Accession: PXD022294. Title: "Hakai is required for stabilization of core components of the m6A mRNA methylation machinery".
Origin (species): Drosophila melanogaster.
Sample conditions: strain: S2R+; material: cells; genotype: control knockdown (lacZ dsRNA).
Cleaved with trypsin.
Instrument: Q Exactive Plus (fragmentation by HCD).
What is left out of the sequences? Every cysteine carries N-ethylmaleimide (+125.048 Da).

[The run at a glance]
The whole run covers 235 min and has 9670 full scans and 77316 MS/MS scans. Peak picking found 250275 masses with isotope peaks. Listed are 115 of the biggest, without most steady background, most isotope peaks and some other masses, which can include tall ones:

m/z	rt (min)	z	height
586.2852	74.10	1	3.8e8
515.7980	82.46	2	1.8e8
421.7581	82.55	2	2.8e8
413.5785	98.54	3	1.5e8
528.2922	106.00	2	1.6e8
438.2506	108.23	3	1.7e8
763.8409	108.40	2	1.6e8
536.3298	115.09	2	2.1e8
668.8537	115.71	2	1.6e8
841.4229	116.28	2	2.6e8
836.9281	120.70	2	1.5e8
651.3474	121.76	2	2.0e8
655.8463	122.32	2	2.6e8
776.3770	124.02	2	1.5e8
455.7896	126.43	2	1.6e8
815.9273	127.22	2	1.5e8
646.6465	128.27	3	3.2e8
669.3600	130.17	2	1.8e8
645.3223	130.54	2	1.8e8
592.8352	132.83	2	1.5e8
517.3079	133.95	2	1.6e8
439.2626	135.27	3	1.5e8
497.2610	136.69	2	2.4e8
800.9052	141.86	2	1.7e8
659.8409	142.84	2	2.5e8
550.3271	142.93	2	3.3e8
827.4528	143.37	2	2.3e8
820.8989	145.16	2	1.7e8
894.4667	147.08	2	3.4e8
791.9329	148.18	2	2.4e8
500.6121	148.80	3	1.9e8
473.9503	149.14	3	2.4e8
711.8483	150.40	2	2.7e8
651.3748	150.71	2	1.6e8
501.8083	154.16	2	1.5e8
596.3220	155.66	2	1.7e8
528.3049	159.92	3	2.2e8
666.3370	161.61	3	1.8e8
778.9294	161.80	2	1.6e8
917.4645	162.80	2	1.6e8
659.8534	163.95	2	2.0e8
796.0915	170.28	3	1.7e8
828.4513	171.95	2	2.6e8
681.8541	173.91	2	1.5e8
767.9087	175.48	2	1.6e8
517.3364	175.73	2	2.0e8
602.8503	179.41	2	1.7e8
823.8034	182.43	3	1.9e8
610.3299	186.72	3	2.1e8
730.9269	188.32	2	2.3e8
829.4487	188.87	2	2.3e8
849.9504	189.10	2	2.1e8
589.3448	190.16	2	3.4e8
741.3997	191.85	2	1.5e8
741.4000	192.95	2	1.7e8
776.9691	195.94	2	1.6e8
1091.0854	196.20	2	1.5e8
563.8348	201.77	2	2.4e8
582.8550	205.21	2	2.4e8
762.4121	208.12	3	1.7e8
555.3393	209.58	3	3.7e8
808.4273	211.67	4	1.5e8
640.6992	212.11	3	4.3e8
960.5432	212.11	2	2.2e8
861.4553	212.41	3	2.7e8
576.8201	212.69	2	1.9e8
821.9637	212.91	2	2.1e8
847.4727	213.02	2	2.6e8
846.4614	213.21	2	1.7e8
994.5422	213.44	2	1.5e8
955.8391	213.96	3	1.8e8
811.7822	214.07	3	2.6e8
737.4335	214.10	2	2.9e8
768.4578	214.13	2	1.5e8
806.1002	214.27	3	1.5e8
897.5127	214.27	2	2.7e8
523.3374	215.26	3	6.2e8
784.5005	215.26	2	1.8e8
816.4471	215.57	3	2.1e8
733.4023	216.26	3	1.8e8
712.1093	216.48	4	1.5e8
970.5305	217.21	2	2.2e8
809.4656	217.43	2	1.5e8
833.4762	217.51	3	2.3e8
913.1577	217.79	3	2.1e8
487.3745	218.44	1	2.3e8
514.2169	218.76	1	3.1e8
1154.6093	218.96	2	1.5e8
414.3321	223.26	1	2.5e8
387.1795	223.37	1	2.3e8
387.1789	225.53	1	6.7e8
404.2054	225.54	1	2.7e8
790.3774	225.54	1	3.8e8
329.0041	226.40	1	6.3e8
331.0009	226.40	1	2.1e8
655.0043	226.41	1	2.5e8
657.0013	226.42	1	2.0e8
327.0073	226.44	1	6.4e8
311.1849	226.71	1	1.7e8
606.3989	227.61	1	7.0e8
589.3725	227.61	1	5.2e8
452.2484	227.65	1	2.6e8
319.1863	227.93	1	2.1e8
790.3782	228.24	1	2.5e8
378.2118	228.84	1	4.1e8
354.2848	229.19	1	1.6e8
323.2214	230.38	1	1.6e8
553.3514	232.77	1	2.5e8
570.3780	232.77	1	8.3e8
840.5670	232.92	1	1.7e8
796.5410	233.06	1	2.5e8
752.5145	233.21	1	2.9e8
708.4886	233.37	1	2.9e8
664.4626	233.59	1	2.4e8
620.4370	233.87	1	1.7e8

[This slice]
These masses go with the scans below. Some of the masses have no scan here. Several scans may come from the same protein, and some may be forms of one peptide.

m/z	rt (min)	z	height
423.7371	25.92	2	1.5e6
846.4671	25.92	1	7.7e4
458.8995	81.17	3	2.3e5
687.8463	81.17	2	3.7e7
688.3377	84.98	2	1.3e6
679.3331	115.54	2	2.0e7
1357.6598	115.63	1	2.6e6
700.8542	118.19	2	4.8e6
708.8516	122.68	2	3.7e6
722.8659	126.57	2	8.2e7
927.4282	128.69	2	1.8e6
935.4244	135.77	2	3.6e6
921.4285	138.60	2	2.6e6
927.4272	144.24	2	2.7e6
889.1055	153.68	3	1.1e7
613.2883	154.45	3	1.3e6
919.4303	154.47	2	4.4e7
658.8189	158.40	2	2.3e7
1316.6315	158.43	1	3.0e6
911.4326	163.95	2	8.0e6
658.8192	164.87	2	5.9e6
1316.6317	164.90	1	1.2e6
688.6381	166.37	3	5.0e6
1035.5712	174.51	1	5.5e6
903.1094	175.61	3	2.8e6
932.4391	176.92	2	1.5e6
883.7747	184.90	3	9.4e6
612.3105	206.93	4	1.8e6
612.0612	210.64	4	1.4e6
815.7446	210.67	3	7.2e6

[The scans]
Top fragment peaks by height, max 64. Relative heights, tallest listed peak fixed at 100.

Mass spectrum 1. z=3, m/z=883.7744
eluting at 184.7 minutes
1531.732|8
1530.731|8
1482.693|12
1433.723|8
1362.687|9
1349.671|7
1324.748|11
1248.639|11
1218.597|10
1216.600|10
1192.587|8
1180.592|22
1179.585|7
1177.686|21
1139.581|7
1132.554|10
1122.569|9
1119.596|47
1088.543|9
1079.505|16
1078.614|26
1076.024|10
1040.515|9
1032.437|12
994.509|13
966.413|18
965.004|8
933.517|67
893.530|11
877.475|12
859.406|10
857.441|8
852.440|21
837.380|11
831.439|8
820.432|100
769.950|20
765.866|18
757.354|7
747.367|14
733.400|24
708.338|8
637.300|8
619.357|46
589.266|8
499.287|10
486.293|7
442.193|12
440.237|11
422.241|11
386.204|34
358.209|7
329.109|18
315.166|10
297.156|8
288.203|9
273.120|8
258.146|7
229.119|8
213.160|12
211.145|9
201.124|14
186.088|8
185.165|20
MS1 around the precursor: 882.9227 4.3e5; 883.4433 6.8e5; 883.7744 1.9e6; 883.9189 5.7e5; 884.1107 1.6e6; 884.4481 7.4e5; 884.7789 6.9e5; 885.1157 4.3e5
Possible sequences:
1. LSNAISNKMEQANEWLSNPYALR, very strong, 99%
Protein: Vinculin (Vinc, O46037)
Fragment annotation:
288.203 y2
619.357 y5
733.400 y6
820.432 y7
933.517 y8
1119.596 y9
1248.639 y10
1362.687 y11
1433.723 y12
1076.024 y18 2+
1132.554 y19 2+
201.124 b2
315.166 b3
386.204 b4
499.287 b5
1088.543 b10
1216.600 b11
1530.731 b14
765.866 b14 2+
297.156 b3-H2O
757.354 b14-NH3 2+
358.209 a4
186.088 internal NA
273.120 internal SNA
1531.732 b14 iso1

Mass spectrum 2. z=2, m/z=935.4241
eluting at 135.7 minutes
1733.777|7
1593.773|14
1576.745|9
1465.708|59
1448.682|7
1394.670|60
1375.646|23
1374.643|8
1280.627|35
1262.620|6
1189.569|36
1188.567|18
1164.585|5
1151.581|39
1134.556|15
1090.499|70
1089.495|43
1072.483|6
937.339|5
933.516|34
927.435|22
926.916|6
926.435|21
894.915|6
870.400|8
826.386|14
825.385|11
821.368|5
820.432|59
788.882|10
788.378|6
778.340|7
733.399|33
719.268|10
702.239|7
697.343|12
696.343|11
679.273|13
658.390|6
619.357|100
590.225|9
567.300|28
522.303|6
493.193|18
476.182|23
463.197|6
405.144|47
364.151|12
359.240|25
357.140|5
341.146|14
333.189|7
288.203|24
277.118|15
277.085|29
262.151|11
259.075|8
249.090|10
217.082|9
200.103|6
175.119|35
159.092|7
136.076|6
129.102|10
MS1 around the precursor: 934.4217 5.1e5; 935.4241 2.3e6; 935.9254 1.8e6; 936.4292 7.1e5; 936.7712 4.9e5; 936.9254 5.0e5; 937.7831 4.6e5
Compared with scan 1, this peptide measures about 779.47 Da lighter. Recurring here: that scan's y2, y5, y6, y7 and y8.
Possible sequences:
1. M(ox)EQANEW(diox)LSNPYALR, strong, 90%
Protein: Vinculin (Vinc, O46037)
Fragment annotation:
175.119 y1
288.203 y2
359.240 y3
522.303 y4
619.357 y5
733.399 y6
820.432 y7
933.516 y8
1151.581 y9
1280.627 y10
1394.670 y11
1465.708 y12
1593.773 y13
277.085 b2
405.144 b3
476.182 b4
590.225 b5
719.268 b6
937.339 b7
1134.556 y9-NH3
1262.620 y10-H2O
1448.682 y12-NH3
1576.745 y13-NH3
788.378 y13-H2O 2+
259.075 b2-H2O
341.146 b3-CH4SO
702.239 b6-NH3
249.090 a2
926.916 precursor-NH3 2+
200.103 internal QA
136.076 Imm-Y
159.092 Imm-W
788.882 y13-H2O 2+ iso1

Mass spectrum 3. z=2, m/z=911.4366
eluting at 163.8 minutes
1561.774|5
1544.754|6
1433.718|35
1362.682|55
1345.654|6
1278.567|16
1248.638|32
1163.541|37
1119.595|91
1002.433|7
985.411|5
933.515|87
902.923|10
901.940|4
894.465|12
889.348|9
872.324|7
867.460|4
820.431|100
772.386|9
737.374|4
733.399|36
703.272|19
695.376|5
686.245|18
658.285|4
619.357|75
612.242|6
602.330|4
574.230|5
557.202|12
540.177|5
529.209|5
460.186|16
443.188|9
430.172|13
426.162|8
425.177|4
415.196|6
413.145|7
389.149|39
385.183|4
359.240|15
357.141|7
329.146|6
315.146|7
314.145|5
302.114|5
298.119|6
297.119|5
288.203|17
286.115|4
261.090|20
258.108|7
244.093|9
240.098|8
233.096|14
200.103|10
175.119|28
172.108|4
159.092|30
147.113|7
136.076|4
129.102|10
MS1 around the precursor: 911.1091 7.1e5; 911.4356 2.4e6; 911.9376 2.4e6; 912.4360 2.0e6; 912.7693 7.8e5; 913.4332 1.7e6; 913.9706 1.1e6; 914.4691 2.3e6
Relative to scan 1, this peptide measures about 827.44 Da lighter. The peaks in common include scan 1's y5, y6, y7, y8, y9, y10, y11 and y12. Moved by the same mass: that scan's b11 to 389.149 (b3 here), b14 to 703.272 (b6 here).
Possible sequences:
1. MEQANEWLSNPYALR, very strong, 99%
Protein: Vinculin (Vinc, O46037)
Fragment annotation:
175.119 y1
288.203 y2
359.240 y3
619.357 y5
733.399 y6
820.431 y7
933.515 y8
1119.595 y9
1248.638 y10
1362.682 y11
1433.718 y12
1561.774 y13
261.090 b2
389.149 b3
460.186 b4
574.230 b5
703.272 b6
889.348 b7
1002.433 b8
602.330 y5-NH3
1345.654 y11-NH3
1544.754 y13-NH3
772.386 y13-H2O 2+
557.202 b5-NH3
686.245 b6-NH3
872.324 b7-NH3
985.411 b8-NH3
233.096 a2
902.923 precursor-NH3 2+
172.108 internal QA-CO
200.103 internal QA
240.098 internal EQ-H2O
244.093 internal NE
258.108 internal EQ
314.145 internal QAN
329.146 internal EQA
430.172 internal NEW
443.188 internal EQAN
136.076 Imm-Y
159.092 Imm-W

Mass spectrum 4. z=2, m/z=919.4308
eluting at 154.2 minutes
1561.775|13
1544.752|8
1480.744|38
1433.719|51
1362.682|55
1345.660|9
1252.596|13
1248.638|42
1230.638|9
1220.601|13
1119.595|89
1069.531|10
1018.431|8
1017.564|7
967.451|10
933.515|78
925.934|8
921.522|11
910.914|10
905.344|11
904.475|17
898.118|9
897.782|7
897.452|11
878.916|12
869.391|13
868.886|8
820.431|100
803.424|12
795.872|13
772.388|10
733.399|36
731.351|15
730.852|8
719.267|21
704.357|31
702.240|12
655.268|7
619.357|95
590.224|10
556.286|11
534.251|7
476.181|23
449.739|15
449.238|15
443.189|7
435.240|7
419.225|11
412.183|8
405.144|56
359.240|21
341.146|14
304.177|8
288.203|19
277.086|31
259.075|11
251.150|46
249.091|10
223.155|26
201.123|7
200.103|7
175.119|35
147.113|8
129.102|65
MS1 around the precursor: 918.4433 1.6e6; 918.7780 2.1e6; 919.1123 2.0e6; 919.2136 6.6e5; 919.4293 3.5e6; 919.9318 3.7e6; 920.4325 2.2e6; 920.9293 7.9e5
Against scan 3, this peptide measures about 15.99 Da heavier. Recurring here: scan 3's y6, y7, y8, y9, y10, y11, y12 and y13. Moved by the same mass: that scan's b2 to 277.086, b3 to 405.144, b4 to 476.181, b5 to 590.224, b6 to 719.267.
Possible sequences:
1. M(ox)EQANEWLSNPYALR, very strong, 99%
Protein: Vinculin (Vinc, O46037)
Fragment annotation:
175.119 y1
288.203 y2
359.240 y3
619.357 y5
733.399 y6
820.431 y7
933.515 y8
1119.595 y9
1248.638 y10
1362.682 y11
1433.719 y12
1561.775 y13
277.086 b2
405.144 b3
476.181 b4
590.224 b5
719.267 b6
905.344 b7
1018.431 b8
1230.638 y10-H2O
1345.660 y11-NH3
1544.752 y13-NH3
772.388 y13-H2O 2+
259.075 b2-H2O
341.146 b3-CH4SO
412.183 b4-CH4SO
655.268 b6-CH4SO
702.240 b6-NH3
249.091 a2
910.914 precursor-NH3 2+
200.103 internal QA
201.123 internal LS
443.189 internal EQAN

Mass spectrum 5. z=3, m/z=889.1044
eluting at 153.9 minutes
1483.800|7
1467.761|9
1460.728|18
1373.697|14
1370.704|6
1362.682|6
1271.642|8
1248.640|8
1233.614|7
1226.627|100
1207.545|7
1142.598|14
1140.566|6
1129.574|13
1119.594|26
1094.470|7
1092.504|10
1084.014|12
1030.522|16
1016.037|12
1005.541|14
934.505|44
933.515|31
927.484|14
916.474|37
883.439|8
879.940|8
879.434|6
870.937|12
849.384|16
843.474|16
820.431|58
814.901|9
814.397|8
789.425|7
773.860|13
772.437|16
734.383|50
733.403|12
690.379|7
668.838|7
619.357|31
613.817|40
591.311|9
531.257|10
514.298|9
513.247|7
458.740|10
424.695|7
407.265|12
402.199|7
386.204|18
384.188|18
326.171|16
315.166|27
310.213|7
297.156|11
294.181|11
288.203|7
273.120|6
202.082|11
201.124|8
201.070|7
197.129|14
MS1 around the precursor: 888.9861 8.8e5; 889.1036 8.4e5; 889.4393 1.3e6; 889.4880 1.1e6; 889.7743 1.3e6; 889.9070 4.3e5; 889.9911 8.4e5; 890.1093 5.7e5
Relative to scan 1, this peptide measures about 15.99 Da heavier. Recurring here: that scan's y2, y5, y6, y7, y8, y9, y10 and y11. Moved by the same mass, divided by the ion's charge: scan 1's b14 2+ to 773.860, y18 2+ to 1084.014, y19 2+ to 1140.566.
Possible sequences:
1. LSNAISNKM(ox)EQANEWLSNPYALR, very strong, 99%
Protein: Vinculin (Vinc, O46037)
Fragment annotation:
288.203 y2
619.357 y5
733.403 y6
820.431 y7
933.515 y8
1119.594 y9
1248.640 y10
1362.682 y11
1084.014 y18 2+
1140.566 y19 2+
201.124 b2
315.166 b3
386.204 b4
773.860 b14 2+
297.156 b3-H2O
883.439 precursor-NH3 3+
273.120 internal SNA

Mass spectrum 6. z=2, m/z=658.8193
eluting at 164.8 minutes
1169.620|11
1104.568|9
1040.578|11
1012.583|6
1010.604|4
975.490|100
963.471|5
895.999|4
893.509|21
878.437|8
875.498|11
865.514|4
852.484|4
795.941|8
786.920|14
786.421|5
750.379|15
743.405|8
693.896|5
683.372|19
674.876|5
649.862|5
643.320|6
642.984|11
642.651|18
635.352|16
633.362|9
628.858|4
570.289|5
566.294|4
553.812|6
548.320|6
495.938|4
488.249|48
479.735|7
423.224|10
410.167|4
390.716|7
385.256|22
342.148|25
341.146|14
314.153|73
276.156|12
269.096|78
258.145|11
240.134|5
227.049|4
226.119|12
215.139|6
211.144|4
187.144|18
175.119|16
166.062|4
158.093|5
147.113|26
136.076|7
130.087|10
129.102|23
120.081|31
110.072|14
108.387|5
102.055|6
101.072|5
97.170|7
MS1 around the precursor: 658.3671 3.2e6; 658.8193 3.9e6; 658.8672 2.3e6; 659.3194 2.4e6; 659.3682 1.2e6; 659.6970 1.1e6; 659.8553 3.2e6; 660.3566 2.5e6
Possible sequences:
1. CLPQDSYPIR, very strong, 99%
Protein: Vinculin (Vinc, O46037)
Fragment annotation:
175.119 y1
385.256 y3
548.320 y4
635.352 y5
750.379 y6
878.437 y7
975.490 y8
488.249 y8 2+
342.148 b2
158.093 y1-NH3
479.735 y8-NH3 2+
314.153 a2
341.146 internal PQD
101.072 Imm-Q
136.076 Imm-Y

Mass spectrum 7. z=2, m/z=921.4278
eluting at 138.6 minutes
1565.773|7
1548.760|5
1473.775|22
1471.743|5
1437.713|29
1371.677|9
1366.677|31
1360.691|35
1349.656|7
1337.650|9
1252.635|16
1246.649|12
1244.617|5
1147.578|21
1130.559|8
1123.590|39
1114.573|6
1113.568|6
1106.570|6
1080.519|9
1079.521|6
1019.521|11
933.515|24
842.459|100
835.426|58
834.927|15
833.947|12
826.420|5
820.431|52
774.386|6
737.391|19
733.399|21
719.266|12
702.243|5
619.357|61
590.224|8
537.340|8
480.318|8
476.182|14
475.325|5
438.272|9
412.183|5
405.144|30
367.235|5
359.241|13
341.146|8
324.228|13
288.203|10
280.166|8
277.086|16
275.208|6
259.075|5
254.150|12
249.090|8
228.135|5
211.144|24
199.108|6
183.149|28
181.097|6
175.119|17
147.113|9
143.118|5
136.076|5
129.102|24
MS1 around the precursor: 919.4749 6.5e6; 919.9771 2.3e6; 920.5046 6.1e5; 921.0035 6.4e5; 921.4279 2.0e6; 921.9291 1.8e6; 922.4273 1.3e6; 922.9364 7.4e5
Against scan 4, this peptide measures about 3.99 Da heavier. The peaks in common include that scan's b6, y1, y2, y3, y5, y6, y7 and y8. Moved by the same mass: that scan's y9 to 1123.590, y10 to 1252.635, y11 to 1366.677, y12 to 1437.713, y13 to 1565.773.
Possible sequences:
1. M(ox)EQANEW(kyn)LSNPYALR, strong, 90%
Protein: Vinculin (Vinc, O46037)
Fragment annotation:
175.119 y1
288.203 y2
359.241 y3
619.357 y5
733.399 y6
820.431 y7
933.515 y8
1123.590 y9
1252.635 y10
1366.677 y11
1437.713 y12
1565.773 y13
277.086 b2
405.144 b3
476.182 b4
590.224 b5
719.266 b6
1106.570 y9-NH3
1349.656 y11-NH3
774.386 y13-H2O 2+
259.075 b2-H2O
341.146 b3-CH4SO
412.183 b4-CH4SO
702.243 b6-NH3
249.090 a2
136.076 Imm-Y

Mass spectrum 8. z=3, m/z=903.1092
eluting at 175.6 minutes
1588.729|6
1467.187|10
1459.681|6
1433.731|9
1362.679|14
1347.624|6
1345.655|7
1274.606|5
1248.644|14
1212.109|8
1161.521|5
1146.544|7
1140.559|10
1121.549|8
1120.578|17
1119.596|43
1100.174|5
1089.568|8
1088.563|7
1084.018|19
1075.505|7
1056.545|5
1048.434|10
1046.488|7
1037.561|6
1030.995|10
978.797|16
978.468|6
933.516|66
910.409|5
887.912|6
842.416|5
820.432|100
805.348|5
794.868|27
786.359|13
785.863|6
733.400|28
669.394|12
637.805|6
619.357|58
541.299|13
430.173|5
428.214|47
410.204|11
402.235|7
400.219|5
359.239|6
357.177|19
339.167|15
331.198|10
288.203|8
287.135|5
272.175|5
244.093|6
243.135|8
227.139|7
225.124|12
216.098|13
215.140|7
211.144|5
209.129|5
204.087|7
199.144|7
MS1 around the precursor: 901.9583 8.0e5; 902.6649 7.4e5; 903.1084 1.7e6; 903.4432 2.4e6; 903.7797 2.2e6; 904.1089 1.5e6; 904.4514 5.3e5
Against scan 5, the neutral mass is about 42.01 Da heavier. Recurring here: scan 5's y6, y7, y8, y9, y10, y11, y18 2+ and y19 2+. Shifted by that mass, divided by the ion's charge: scan 5's b2 to 243.135, b3 to 357.177, b4 to 428.214, b14 2+ to 794.868.
Possible sequences:
1. (ac)-LSNAISNKM(ox)EQANEWLSNPYALR, moderate, 80%
2. none of these, very weak, 20%
Protein: Vinculin (Vinc, O46037), if the peptide is right
Fragment annotation:
288.203 y2
359.239 y3
619.357 y5
733.400 y6
820.432 y7
933.516 y8
1119.596 y9
1248.644 y10
1362.679 y11
1433.731 y12
1084.018 y18 2+
1140.559 y19 2+
243.135 b2
357.177 b3
428.214 b4
541.299 b5
1146.544 b10
1274.606 b11
637.805 b11 2+
1345.655 b12
1459.681 b13
1588.729 b14
794.868 b14 2+
887.912 b15 2+
1075.505 y18-NH3 2+
225.124 b2-H2O
339.167 b3-H2O
410.204 b4-H2O
785.863 b14-H2O 2+
786.359 b14-NH3 2+
215.140 a2
400.219 a4
216.098 internal NE-CO
244.093 internal NE
430.173 internal NEW

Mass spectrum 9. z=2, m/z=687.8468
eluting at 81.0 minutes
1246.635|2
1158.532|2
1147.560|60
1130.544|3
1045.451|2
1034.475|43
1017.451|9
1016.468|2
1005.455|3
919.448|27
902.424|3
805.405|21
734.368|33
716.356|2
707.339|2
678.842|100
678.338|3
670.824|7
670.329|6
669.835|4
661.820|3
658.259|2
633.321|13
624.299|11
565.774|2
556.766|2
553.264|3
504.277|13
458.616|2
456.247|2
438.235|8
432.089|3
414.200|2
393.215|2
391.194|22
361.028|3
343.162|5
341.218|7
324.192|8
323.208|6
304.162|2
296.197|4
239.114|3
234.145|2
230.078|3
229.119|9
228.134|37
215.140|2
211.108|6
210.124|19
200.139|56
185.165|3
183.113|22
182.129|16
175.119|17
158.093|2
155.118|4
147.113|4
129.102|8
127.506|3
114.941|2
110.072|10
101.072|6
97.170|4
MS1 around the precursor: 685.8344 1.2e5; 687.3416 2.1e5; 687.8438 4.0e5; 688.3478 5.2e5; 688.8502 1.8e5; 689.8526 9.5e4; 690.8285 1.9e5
Possible sequences:
1. QVIDNATEISER, very strong, 99%
Protein: Vinculin (Vinc, O46037)
Fragment annotation:
175.119 y1
304.162 y2
391.194 y3
504.277 y4
633.321 y5
734.368 y6
805.405 y7
919.448 y8
1034.475 y9
1147.560 y10
1246.635 y11
228.134 b2
341.218 b3
456.247 b4
158.093 y1-NH3
716.356 y6-H2O
902.424 y8-NH3
1016.468 y9-H2O
1017.451 y9-NH3
565.774 y10-NH3 2+
210.124 b2-H2O
211.108 b2-NH3
323.208 b3-H2O
324.192 b3-NH3
438.235 b4-H2O
553.264 b5-NH3
624.299 b6-NH3
101.072 a1
200.139 a2
678.842 precursor-H2O 2+
229.119 internal ID
230.078 internal DN
343.162 internal IDN
414.200 internal IDNA

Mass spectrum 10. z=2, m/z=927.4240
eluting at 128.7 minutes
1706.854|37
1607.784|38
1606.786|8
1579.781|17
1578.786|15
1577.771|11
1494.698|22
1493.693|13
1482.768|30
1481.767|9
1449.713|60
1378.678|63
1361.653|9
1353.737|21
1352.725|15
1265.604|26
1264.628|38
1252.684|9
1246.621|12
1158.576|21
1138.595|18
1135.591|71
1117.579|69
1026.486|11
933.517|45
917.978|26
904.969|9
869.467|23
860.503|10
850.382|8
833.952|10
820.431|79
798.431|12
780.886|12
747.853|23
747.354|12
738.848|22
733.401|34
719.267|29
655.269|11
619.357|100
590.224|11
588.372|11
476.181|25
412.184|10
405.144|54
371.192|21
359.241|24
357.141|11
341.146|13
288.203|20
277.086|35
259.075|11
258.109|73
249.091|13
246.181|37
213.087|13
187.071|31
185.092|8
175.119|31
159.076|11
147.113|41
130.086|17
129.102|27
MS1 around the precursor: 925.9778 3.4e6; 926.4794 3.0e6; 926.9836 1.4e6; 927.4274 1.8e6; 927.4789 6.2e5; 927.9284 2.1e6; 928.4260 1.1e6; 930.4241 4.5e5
Relative to scan 4, the neutral mass is about 15.99 Da heavier. Shared peaks include scan 4's b6, y1, y2, y3, y5, y6, y7 and y8. Moved by the same mass: that scan's y9 to 1135.591, y10 to 1264.628, y11 to 1378.678, y12 to 1449.713, y13 to 1577.771.
Possible sequences:
1. M(ox)EQANEW(ox)LSNPYALR, strong, 90%
Protein: Vinculin (Vinc, O46037)
Fragment annotation:
175.119 y1
288.203 y2
359.241 y3
619.357 y5
733.401 y6
820.431 y7
933.517 y8
1135.591 y9
1264.628 y10
1378.678 y11
1449.713 y12
1577.771 y13
277.086 b2
405.144 b3
476.181 b4
590.224 b5
719.267 b6
1117.579 y9-H2O
1246.621 y10-H2O
1361.653 y11-NH3
213.087 b2-CH4SO
259.075 b2-H2O
341.146 b3-CH4SO
412.184 b4-CH4SO
655.269 b6-CH4SO
249.091 a2
258.109 internal EQ
1578.786 y13 iso1
1579.781 y13 iso2

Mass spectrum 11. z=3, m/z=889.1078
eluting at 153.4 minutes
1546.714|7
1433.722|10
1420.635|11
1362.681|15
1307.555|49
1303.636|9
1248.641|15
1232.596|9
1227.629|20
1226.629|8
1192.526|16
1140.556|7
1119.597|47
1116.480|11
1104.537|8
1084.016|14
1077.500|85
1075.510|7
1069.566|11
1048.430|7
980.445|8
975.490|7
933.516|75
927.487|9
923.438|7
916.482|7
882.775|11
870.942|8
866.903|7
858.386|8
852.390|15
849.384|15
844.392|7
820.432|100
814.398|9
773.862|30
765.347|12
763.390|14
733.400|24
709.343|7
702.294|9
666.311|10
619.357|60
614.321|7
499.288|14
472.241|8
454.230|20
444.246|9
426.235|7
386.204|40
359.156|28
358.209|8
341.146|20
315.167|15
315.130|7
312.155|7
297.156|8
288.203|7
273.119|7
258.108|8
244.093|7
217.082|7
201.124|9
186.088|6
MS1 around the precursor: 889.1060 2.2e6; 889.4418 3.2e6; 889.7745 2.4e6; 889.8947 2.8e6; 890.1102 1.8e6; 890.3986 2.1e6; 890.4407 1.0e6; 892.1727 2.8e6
Same precursor as scan 5. Recurring here: scan 5's y6, y7, y8, y9, y10, y11, y18 2+ and y19 2+.
Possible sequences:
1. LSNAISNKM(ox)EQANEWLSNPYALR, very strong, 99%
Protein: Vinculin (Vinc, O46037)
Fragment annotation:
288.203 y2
619.357 y5
733.400 y6
820.432 y7
933.516 y8
1119.597 y9
1248.641 y10
1362.681 y11
1433.722 y12
1084.016 y18 2+
1140.556 y19 2+
201.124 b2
315.167 b3
386.204 b4
499.288 b5
975.490 b9
1104.537 b10
1232.596 b11
1303.636 b12
709.343 b13 2+
1546.714 b14
773.862 b14 2+
866.903 b15 2+
923.438 b16 2+
916.482 y8-NH3
1075.510 y18-NH3 2+
297.156 b3-H2O
765.347 b14-NH3 2+
858.386 b15-NH3 2+
358.209 a4
186.088 internal NA
244.093 internal NE
273.119 internal SNA
315.130 internal ANE
Probable second peptide in the scan: AADTIDDPGAWEENFK (2+, m/z 889.89): b3 258.108, b4 359.156, b5 472.241, y5 666.311, b7 702.294, y6 852.390, y8 980.445, y9 1077.500, y10 1192.526, y11 1307.555, y12 1420.635

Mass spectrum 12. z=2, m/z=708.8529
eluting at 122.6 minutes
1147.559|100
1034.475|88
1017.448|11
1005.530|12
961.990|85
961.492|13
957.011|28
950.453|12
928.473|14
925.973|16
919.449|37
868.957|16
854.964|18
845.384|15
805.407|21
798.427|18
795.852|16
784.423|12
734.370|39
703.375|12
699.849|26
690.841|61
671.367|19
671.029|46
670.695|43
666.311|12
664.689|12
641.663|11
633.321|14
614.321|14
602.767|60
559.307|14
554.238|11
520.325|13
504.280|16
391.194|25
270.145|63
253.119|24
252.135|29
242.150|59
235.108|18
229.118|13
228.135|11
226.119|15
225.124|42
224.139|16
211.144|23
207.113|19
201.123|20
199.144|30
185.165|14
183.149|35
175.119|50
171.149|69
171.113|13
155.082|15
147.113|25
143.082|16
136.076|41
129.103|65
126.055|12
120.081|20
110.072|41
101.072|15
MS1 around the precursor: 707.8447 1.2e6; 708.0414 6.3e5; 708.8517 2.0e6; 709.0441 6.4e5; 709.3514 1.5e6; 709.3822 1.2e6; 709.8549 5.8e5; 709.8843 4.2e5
Possible sequences:
1. (ac)-QVIDNATEISER, very weak, 35%
2. none of these, moderate, 65%
Protein: Vinculin (Vinc, O46037), if the peptide is right
Fragment annotation:
175.119 y1
391.194 y3
504.280 y4
633.321 y5
734.370 y6
805.407 y7
919.449 y8
1034.475 y9
1147.559 y10
270.145 b2
1017.448 y9-NH3
252.135 b2-H2O
253.119 b2-NH3
666.311 b6-NH3
143.082 a1
242.150 a2
699.849 precursor-H2O 2+
101.072 Imm-Q

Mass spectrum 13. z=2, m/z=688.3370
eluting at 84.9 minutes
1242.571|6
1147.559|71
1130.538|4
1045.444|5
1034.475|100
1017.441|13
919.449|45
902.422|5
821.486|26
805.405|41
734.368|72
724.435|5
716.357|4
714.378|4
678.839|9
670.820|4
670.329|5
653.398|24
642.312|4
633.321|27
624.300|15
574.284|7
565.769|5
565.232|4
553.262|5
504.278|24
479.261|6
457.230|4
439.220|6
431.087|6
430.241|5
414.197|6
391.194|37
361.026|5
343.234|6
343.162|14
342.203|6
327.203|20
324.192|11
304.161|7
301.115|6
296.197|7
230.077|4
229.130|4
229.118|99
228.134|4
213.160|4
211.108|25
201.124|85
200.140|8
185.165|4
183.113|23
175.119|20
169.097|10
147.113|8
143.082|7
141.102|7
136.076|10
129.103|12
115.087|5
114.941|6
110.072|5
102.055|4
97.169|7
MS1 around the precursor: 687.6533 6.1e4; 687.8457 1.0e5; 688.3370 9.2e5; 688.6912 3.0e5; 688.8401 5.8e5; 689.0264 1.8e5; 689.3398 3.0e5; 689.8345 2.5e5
Compared with scan 9, the neutral mass is about 0.98 Da heavier. The peaks in common include that scan's y3, y4, y5, y6, y7, y8, y9 and y10. Shifted by that mass: that scan's b2 to 229.118, b3 to 342.203, b4 to 457.230.
Possible sequences:
1. Q(deam)VIDNATEISER, very strong, 99%
Protein: Vinculin (Vinc, O46037)
Fragment annotation:
175.119 y1
304.161 y2
391.194 y3
504.278 y4
633.321 y5
734.368 y6
805.405 y7
919.449 y8
1034.475 y9
1147.559 y10
574.284 y10 2+
229.118 b2
342.203 b3
457.230 b4
642.312 b6
716.357 y6-H2O
902.422 y8-NH3
1017.441 y9-NH3
1130.538 y10-NH3
565.769 y10-NH3 2+
211.108 b2-H2O
324.192 b3-H2O
439.220 b4-H2O
553.262 b5-H2O
624.300 b6-H2O
102.055 a1
201.124 a2
185.165 internal VI-CO
213.160 internal VI
230.077 internal DN
301.115 internal DNA
343.162 internal IDN
414.197 internal IDNA

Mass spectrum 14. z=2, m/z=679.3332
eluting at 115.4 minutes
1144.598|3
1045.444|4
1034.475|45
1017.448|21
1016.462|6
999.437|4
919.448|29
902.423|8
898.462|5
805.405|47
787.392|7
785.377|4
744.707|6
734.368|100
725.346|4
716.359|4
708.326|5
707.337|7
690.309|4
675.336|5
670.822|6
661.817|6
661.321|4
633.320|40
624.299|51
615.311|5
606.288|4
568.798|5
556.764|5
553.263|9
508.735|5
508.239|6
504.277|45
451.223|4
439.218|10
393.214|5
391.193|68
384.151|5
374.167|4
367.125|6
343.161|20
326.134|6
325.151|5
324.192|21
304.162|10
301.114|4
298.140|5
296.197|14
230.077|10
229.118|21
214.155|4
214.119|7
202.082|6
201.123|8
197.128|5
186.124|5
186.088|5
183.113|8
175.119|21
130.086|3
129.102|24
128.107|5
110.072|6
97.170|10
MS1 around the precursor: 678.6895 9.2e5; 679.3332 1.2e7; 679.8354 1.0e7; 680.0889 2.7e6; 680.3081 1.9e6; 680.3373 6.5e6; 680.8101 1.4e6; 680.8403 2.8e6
Against scan 9, the neutral mass is about 17.03 Da lighter. Recurring here: that scan's y2, y3, y4, y5, y6, y7, y8 and y9. Shifted by that mass: scan 9's b3 to 324.192, b4 to 439.218.
Possible sequences:
1. (pyro)-QVIDNATEISER, very strong, 99%
Protein: Vinculin (Vinc, O46037)
Fragment annotation:
175.119 y1
304.162 y2
391.193 y3
504.277 y4
633.320 y5
734.368 y6
805.405 y7
919.448 y8
1034.475 y9
324.192 b3
439.218 b4
553.263 b5
624.299 b6
725.346 b7
374.167 y3-NH3
615.311 y5-H2O
716.359 y6-H2O
787.392 y7-H2O
902.423 y8-NH3
451.223 y8-H2O 2+
1016.462 y9-H2O
1017.448 y9-NH3
508.735 y9-H2O 2+
606.288 b6-H2O
707.337 b7-H2O
708.326 b7-NH3
183.113 a2
296.197 a3
670.822 precursor-NH3 2+
186.088 internal NA
201.123 internal IS
202.082 internal DN-CO
229.118 internal ID
230.077 internal DN
301.114 internal DNA
343.161 internal IDN

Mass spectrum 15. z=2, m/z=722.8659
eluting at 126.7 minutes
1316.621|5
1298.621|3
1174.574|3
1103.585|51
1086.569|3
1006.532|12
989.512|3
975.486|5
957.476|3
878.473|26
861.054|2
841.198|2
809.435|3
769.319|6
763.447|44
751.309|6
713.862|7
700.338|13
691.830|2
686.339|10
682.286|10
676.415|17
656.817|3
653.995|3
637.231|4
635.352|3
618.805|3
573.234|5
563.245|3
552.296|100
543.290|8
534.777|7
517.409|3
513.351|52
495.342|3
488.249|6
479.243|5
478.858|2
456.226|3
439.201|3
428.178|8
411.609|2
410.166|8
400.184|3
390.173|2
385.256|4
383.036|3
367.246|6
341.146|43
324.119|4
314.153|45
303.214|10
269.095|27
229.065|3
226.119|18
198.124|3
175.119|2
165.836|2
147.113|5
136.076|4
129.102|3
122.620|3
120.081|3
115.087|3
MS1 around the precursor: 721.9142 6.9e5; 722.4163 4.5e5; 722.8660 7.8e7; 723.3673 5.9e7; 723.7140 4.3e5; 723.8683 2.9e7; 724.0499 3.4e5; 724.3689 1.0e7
Relative to scan 6, this peptide measures about 128.09 Da heavier. Moved by the same mass: that scan's y1 to 303.214 (y2 here), y3 to 513.351 (y4 here), y4 to 676.415 (y5 here), y5 to 763.447 (y6 here), y6 to 878.473 (y7 here).
Possible sequences:
1. CLPQDSYPIRK, very strong, 99%
Protein: Vinculin (Vinc, O46037)
Fragment annotation:
147.113 y1
303.214 y2
513.351 y4
676.415 y5
763.447 y6
878.473 y7
1006.532 y8
1103.585 y9
552.296 y9 2+
439.201 b3
682.286 b5
769.319 b6
1298.621 b10
129.102 y1-H2O
495.342 y4-H2O
989.512 y8-NH3
1086.569 y9-NH3
543.290 y9-H2O 2+
751.309 b6-H2O
314.153 a2
713.862 precursor-H2O 2+
198.124 internal PQ-CO
226.119 internal PQ
341.146 internal PQD
367.246 internal PIR
428.178 internal PQDS
136.076 Imm-Y

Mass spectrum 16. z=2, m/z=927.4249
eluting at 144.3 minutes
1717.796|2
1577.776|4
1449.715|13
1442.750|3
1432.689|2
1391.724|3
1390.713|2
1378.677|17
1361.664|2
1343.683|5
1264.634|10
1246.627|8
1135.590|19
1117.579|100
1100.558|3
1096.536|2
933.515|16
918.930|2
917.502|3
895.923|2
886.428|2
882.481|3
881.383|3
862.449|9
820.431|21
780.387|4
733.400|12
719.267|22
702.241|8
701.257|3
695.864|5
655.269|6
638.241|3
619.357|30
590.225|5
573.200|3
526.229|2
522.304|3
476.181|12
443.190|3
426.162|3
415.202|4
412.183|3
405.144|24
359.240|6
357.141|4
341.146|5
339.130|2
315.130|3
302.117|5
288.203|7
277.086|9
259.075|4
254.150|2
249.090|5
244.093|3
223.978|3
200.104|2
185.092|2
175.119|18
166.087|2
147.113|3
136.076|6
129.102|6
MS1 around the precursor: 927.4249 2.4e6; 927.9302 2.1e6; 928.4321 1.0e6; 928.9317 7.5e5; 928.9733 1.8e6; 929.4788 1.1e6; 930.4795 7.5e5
Same precursor as scan 10, but 16 min later. Recurring here: scan 10's y6, y7, y8, y9, y10, y11, y12 and y13.
Possible sequences:
1. M(ox)EQANEW(ox)LSNPYALR, strong, 90%
Protein: Vinculin (Vinc, O46037)
Fragment annotation:
175.119 y1
288.203 y2
359.240 y3
522.304 y4
619.357 y5
733.400 y6
820.431 y7
933.515 y8
1135.590 y9
1264.634 y10
1378.677 y11
1449.715 y12
1577.776 y13
277.086 b2
405.144 b3
476.181 b4
590.225 b5
719.267 b6
1117.579 y9-H2O
1246.627 y10-H2O
1432.689 y12-NH3
780.387 y13-H2O 2+
259.075 b2-H2O
341.146 b3-CH4SO
412.183 b4-CH4SO
526.229 b5-CH4SO
573.200 b5-NH3
655.269 b6-CH4SO
701.257 b6-H2O
702.241 b6-NH3
249.090 a2
200.104 internal QA
244.093 internal NE
315.130 internal ANE
443.190 internal EQAN
136.076 Imm-Y

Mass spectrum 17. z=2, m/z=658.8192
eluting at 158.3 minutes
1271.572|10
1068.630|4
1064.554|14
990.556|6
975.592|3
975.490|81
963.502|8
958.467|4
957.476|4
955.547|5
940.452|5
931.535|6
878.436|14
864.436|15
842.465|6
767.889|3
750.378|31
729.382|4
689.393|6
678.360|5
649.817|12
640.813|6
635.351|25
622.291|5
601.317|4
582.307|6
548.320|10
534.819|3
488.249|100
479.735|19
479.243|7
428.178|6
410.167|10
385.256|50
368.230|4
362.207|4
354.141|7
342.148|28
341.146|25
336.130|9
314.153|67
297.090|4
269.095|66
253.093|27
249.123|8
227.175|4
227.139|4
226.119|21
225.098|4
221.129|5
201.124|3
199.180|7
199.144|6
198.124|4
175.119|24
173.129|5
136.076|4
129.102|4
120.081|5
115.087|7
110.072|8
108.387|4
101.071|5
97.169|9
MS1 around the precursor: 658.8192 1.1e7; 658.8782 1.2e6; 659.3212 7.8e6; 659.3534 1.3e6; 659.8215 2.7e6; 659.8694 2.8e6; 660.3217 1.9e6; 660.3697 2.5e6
The same precursor as scan 6, but 6 min earlier. Shared peaks include scan 6's y1, y3, y4, y5, y6, y7, y8 and y8 2+.
Possible sequences:
1. CLPQDSYPIR, very strong, 99%
Protein: Vinculin (Vinc, O46037)
Fragment annotation:
175.119 y1
385.256 y3
548.320 y4
635.351 y5
750.378 y6
878.436 y7
975.490 y8
488.249 y8 2+
342.148 b2
368.230 y3-NH3
957.476 y8-H2O
958.467 y8-NH3
479.243 y8-H2O 2+
479.735 y8-NH3 2+
314.153 a2
649.817 precursor-H2O 2+
198.124 internal PQ-CO
226.119 internal PQ
341.146 internal PQD
428.178 internal PQDS
101.071 Imm-Q
136.076 Imm-Y

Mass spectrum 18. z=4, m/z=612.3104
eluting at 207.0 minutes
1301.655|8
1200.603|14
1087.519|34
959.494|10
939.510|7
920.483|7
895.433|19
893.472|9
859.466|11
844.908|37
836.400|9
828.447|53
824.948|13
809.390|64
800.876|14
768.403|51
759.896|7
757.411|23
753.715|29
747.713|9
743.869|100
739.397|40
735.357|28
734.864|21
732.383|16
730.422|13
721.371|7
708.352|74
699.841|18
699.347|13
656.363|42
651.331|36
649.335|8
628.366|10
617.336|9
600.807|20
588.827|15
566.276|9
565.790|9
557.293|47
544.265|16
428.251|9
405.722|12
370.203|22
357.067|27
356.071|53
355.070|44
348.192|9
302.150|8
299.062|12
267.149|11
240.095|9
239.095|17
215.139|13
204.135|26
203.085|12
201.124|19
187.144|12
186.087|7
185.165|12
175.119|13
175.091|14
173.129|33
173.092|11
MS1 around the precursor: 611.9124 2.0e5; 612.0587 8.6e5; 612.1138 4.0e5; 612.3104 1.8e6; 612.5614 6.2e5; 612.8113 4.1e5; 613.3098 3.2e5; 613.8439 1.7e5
Possible sequences:
1. KLADEVTAMANTLCELRQEGK selected as M+1, very strong, 99%
Protein: Vinculin (Vinc, O46037)
Fragment annotation:
204.135 y2
617.336 y5
730.422 y6
859.466 y7
1087.519 y8
544.265 y8 2+
1200.603 y9
600.807 y9 2+
1301.655 y10
651.331 y10 2+
708.352 y11 2+
743.869 y12 2+
809.390 y13 2+
844.908 y14 2+
895.433 y15 2+
428.251 b4
557.293 b5
656.363 b6
757.411 b7
828.447 b8
959.494 b9
699.347 y11-H2O 2+
699.841 y11-NH3 2+
734.864 y12-H2O 2+
800.876 y13-NH3 2+
836.400 y14-NH3 2+
739.397 b7-H2O
370.203 b7-H2O 2+
405.722 b8-H2O 2+
628.366 a6
173.092 internal TA
173.129 internal VT-CO
175.091 internal AM-CO
186.087 internal AN
187.144 internal TL-CO
201.124 internal VT
203.085 internal AM
215.139 internal TL

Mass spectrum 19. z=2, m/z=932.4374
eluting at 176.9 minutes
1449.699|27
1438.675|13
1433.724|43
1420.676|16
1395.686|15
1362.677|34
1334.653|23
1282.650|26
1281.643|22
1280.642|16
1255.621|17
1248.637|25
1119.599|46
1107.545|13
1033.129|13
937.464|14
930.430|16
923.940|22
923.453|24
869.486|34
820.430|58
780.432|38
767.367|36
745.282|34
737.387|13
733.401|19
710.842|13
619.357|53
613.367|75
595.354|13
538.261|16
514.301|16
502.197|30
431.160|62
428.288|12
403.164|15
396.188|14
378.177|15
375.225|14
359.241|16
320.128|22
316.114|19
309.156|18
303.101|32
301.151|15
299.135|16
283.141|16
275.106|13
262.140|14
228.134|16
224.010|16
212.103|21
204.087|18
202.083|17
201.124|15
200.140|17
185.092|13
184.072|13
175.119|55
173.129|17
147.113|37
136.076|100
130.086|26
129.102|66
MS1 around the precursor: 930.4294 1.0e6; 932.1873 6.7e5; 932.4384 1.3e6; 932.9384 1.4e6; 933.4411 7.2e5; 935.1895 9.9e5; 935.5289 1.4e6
Against scan 16, the neutral mass is about 10.03 Da heavier. Recurring here: scan 16's y1, y3, y5, y6 and y7.
Possible sequences:
1. (+26)-M(ox)EQANEWLSNPYALR, strong, 90%
Protein: Vinculin (Vinc, O46037)
Fragment annotation:
175.119 y1
359.241 y3
619.357 y5
733.401 y6
820.430 y7
1119.599 y9
1248.637 y10
1362.677 y11
1433.724 y12
303.101 b2
431.160 b3
502.197 b4
745.282 b6
275.106 a2
403.164 a3
173.129 internal LS-CO
184.072 internal SN-H2O
201.124 internal LS
202.083 internal SN
212.103 internal NP
299.135 internal SNP
136.076 Imm-Y

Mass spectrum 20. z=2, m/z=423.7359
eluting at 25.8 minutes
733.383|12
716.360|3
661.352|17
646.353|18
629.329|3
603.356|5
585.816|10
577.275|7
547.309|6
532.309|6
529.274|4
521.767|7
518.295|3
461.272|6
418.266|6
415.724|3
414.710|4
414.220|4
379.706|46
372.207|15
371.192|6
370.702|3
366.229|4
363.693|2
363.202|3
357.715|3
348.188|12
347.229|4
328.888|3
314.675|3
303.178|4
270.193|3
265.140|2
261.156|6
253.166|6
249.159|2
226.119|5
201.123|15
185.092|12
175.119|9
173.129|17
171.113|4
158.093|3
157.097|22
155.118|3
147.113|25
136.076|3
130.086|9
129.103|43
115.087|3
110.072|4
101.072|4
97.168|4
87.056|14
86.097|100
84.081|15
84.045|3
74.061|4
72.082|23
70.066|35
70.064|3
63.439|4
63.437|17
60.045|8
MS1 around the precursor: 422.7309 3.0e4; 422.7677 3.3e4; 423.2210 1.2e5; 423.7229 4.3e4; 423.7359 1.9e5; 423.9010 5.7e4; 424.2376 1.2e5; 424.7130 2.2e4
Possible sequences:
1. LSNAISNK, very strong, 99%
Protein: Vinculin (Vinc, O46037)
Fragment annotation:
147.113 y1
261.156 y2
348.188 y3
461.272 y4
532.309 y5
646.353 y6
733.383 y7
201.123 b2
129.103 y1-H2O
130.086 y1-NH3
629.329 y6-NH3
314.675 y6-H2O 2+
716.360 y7-NH3
173.129 a2
60.045 Imm-S
84.081 Imm-K-NH3
86.097 Imm-L/I
87.056 Imm-N

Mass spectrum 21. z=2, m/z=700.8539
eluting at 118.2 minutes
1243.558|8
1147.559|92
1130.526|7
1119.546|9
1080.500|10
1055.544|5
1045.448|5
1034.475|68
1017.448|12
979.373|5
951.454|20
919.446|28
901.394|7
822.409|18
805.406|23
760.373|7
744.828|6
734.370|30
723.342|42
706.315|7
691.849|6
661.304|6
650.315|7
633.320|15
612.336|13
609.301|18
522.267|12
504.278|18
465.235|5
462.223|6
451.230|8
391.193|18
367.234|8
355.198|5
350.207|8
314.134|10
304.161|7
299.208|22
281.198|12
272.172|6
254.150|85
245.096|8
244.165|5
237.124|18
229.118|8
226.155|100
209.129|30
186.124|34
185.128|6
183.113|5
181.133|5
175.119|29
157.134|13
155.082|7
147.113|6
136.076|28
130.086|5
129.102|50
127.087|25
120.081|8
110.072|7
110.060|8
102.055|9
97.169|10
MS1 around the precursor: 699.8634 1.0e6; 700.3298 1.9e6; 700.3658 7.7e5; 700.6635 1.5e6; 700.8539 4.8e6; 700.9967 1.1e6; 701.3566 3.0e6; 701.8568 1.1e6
Relative to scan 9, the neutral mass is about 26.01 Da heavier. Shared peaks include that scan's y3, y4, y5, y6, y7, y8, y9 and y10. Moved by the same mass: that scan's b2 to 254.150, b3 to 367.234.
Possible sequences:
1. (+26)-QVIDNATEISER, moderate, 70%
2. none of these, very weak, 30%
Protein: Vinculin (Vinc, O46037), if the peptide is right
Fragment annotation:
175.119 y1
304.161 y2
391.193 y3
504.278 y4
633.320 y5
734.370 y6
805.406 y7
919.446 y8
1034.475 y9
1147.559 y10
155.082 b1
254.150 b2
367.234 b3
1017.448 y9-NH3
1130.526 y10-NH3
237.124 b2-NH3
350.207 b3-NH3
465.235 b4-NH3
650.315 b6-NH3
127.087 a1
226.155 a2
691.849 precursor-H2O 2+
229.118 internal ID
102.055 Imm-E

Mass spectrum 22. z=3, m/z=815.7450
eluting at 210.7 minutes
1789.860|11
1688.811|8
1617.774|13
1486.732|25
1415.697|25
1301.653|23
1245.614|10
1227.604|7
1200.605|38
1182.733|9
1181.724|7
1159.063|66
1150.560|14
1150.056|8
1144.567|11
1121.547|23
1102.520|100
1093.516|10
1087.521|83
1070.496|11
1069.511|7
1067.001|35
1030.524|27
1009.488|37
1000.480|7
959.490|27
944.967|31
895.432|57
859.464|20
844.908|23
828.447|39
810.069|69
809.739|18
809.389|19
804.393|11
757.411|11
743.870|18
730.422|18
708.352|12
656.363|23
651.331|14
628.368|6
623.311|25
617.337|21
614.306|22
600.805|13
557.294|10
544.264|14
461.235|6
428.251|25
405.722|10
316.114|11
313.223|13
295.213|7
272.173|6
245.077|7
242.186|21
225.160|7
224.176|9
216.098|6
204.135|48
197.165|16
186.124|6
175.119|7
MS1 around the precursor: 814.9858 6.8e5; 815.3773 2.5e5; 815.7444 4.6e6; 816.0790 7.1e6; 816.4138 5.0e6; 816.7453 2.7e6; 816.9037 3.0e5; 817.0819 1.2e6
Possible sequences:
1. KLADEVTAMANTLCELRQEGK, very strong, 99%
Protein: Vinculin (Vinc, O46037)
Fragment annotation:
204.135 y2
461.235 y4
617.337 y5
730.422 y6
859.464 y7
1087.521 y8
544.264 y8 2+
1200.605 y9
600.805 y9 2+
1301.653 y10
651.331 y10 2+
1415.697 y11
708.352 y11 2+
1486.732 y12
743.870 y12 2+
1617.774 y13
809.389 y13 2+
1688.811 y14
844.908 y14 2+
1789.860 y15
895.432 y15 2+
944.967 y16 2+
1009.488 y17 2+
1067.001 y18 2+
1102.520 y19 2+
1159.063 y20 2+
242.186 b2
313.223 b3
428.251 b4
557.294 b5
656.363 b6
757.411 b7
828.447 b8
959.490 b9
1030.524 b10
1144.567 b11
1245.614 b12
623.311 b12 2+
1121.547 b19 2+
1150.056 b20 2+
186.124 y2-H2O
1069.511 y8-H2O
1070.496 y8-NH3
1000.480 y17-H2O 2+
1093.516 y19-H2O 2+
1150.560 y20-NH3 2+
224.176 b2-H2O
225.160 b2-NH3
295.213 b3-H2O
405.722 b8-H2O 2+
1227.604 b12-H2O
614.306 b12-H2O 2+
628.368 a6
809.739 precursor-H2O 3+
810.069 precursor-NH3 3+
216.098 internal NT
245.077 internal DE
316.114 internal ADE

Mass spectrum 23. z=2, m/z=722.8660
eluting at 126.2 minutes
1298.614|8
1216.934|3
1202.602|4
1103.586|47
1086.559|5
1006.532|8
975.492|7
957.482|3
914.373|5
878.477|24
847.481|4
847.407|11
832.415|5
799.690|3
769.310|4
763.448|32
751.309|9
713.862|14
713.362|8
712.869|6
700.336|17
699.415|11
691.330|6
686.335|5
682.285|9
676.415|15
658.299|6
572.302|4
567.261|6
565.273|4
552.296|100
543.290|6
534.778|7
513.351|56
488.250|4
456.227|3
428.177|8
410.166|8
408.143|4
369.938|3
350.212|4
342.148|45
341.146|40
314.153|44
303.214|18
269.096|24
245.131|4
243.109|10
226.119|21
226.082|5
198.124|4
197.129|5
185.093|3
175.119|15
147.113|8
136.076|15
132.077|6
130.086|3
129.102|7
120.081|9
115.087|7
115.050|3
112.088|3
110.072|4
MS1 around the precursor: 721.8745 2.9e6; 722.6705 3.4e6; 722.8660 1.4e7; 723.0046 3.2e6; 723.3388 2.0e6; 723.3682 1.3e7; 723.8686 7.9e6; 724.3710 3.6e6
The same precursor as scan 15 and at about the same time. The peaks in common include scan 15's y2, y4, y5, y6, y7, y8, y9 and y9 2+.
Possible sequences:
1. CLPQDSYPIRK, very strong, 99%
Protein: Vinculin (Vinc, O46037)
Fragment annotation:
147.113 y1
303.214 y2
513.351 y4
676.415 y5
763.448 y6
878.477 y7
1006.532 y8
1103.586 y9
552.296 y9 2+
342.148 b2
567.261 b4
682.285 b5
1298.614 b10
129.102 y1-H2O
130.086 y1-NH3
1086.559 y9-NH3
543.290 y9-H2O 2+
751.309 b6-H2O
914.373 b7-H2O
314.153 a2
713.862 precursor-H2O 2+
198.124 internal PQ-CO
226.119 internal PQ
341.146 internal PQD
428.177 internal PQDS
112.088 Imm-R-NH3
136.076 Imm-Y

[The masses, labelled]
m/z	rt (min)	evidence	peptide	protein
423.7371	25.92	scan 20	LSNAISNK	Vinc
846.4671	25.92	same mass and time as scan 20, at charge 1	LSNAISNK	Vinc
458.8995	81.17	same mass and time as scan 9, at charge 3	QVIDNATEISER	Vinc
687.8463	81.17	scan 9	QVIDNATEISER	Vinc
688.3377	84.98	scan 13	Q(deam)VIDNATEISER	Vinc
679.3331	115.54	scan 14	(pyro)-QVIDNATEISER	Vinc
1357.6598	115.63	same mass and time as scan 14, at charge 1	(pyro)-QVIDNATEISER	Vinc
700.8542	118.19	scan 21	(+26)-QVIDNATEISER (uncertain)	Vinc, if the peptide is right
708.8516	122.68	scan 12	(ac)-QVIDNATEISER (only a guess)	Vinc, if the peptide is right
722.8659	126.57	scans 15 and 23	CLPQDSYPIRK	Vinc
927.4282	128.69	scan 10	M(ox)EQANEW(ox)LSNPYALR	Vinc
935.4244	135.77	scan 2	M(ox)EQANEW(diox)LSNPYALR	Vinc
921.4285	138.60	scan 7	M(ox)EQANEW(kyn)LSNPYALR	Vinc
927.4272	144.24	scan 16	M(ox)EQANEW(ox)LSNPYALR	Vinc
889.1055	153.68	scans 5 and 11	LSNAISNKM(ox)EQANEWLSNPYALR	Vinc
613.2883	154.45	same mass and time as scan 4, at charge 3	M(ox)EQANEWLSNPYALR	Vinc
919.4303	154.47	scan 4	M(ox)EQANEWLSNPYALR	Vinc
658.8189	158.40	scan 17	CLPQDSYPIR	Vinc
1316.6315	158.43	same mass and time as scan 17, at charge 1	CLPQDSYPIR	Vinc
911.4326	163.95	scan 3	MEQANEWLSNPYALR	Vinc
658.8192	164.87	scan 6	CLPQDSYPIR	Vinc
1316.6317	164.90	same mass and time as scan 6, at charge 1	CLPQDSYPIR	Vinc
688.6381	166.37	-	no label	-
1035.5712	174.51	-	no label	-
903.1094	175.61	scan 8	(ac)-LSNAISNKM(ox)EQANEWLSNPYALR (uncertain)	Vinc, if the peptide is right
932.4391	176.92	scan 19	(+26)-M(ox)EQANEWLSNPYALR	Vinc
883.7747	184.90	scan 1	LSNAISNKMEQANEWLSNPYALR	Vinc
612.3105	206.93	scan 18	KLADEVTAMANTLCELRQEGK selected as M+1	Vinc
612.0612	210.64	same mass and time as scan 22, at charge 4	KLADEVTAMANTLCELRQEGK	Vinc
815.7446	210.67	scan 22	KLADEVTAMANTLCELRQEGK	Vinc

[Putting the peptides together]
- Scans 1, 2, 3, 4, 5, 6, 7, 9, 10, 11, 13, 14, 15, 16, 17, 18, 19, 20, 22 and 23: 7 peptides of Vinculin (Vinc, O46037). These scans cover residues 268-290 and 300-342 of its 961 residues. Scans 8, 12 and 21 may belong here too.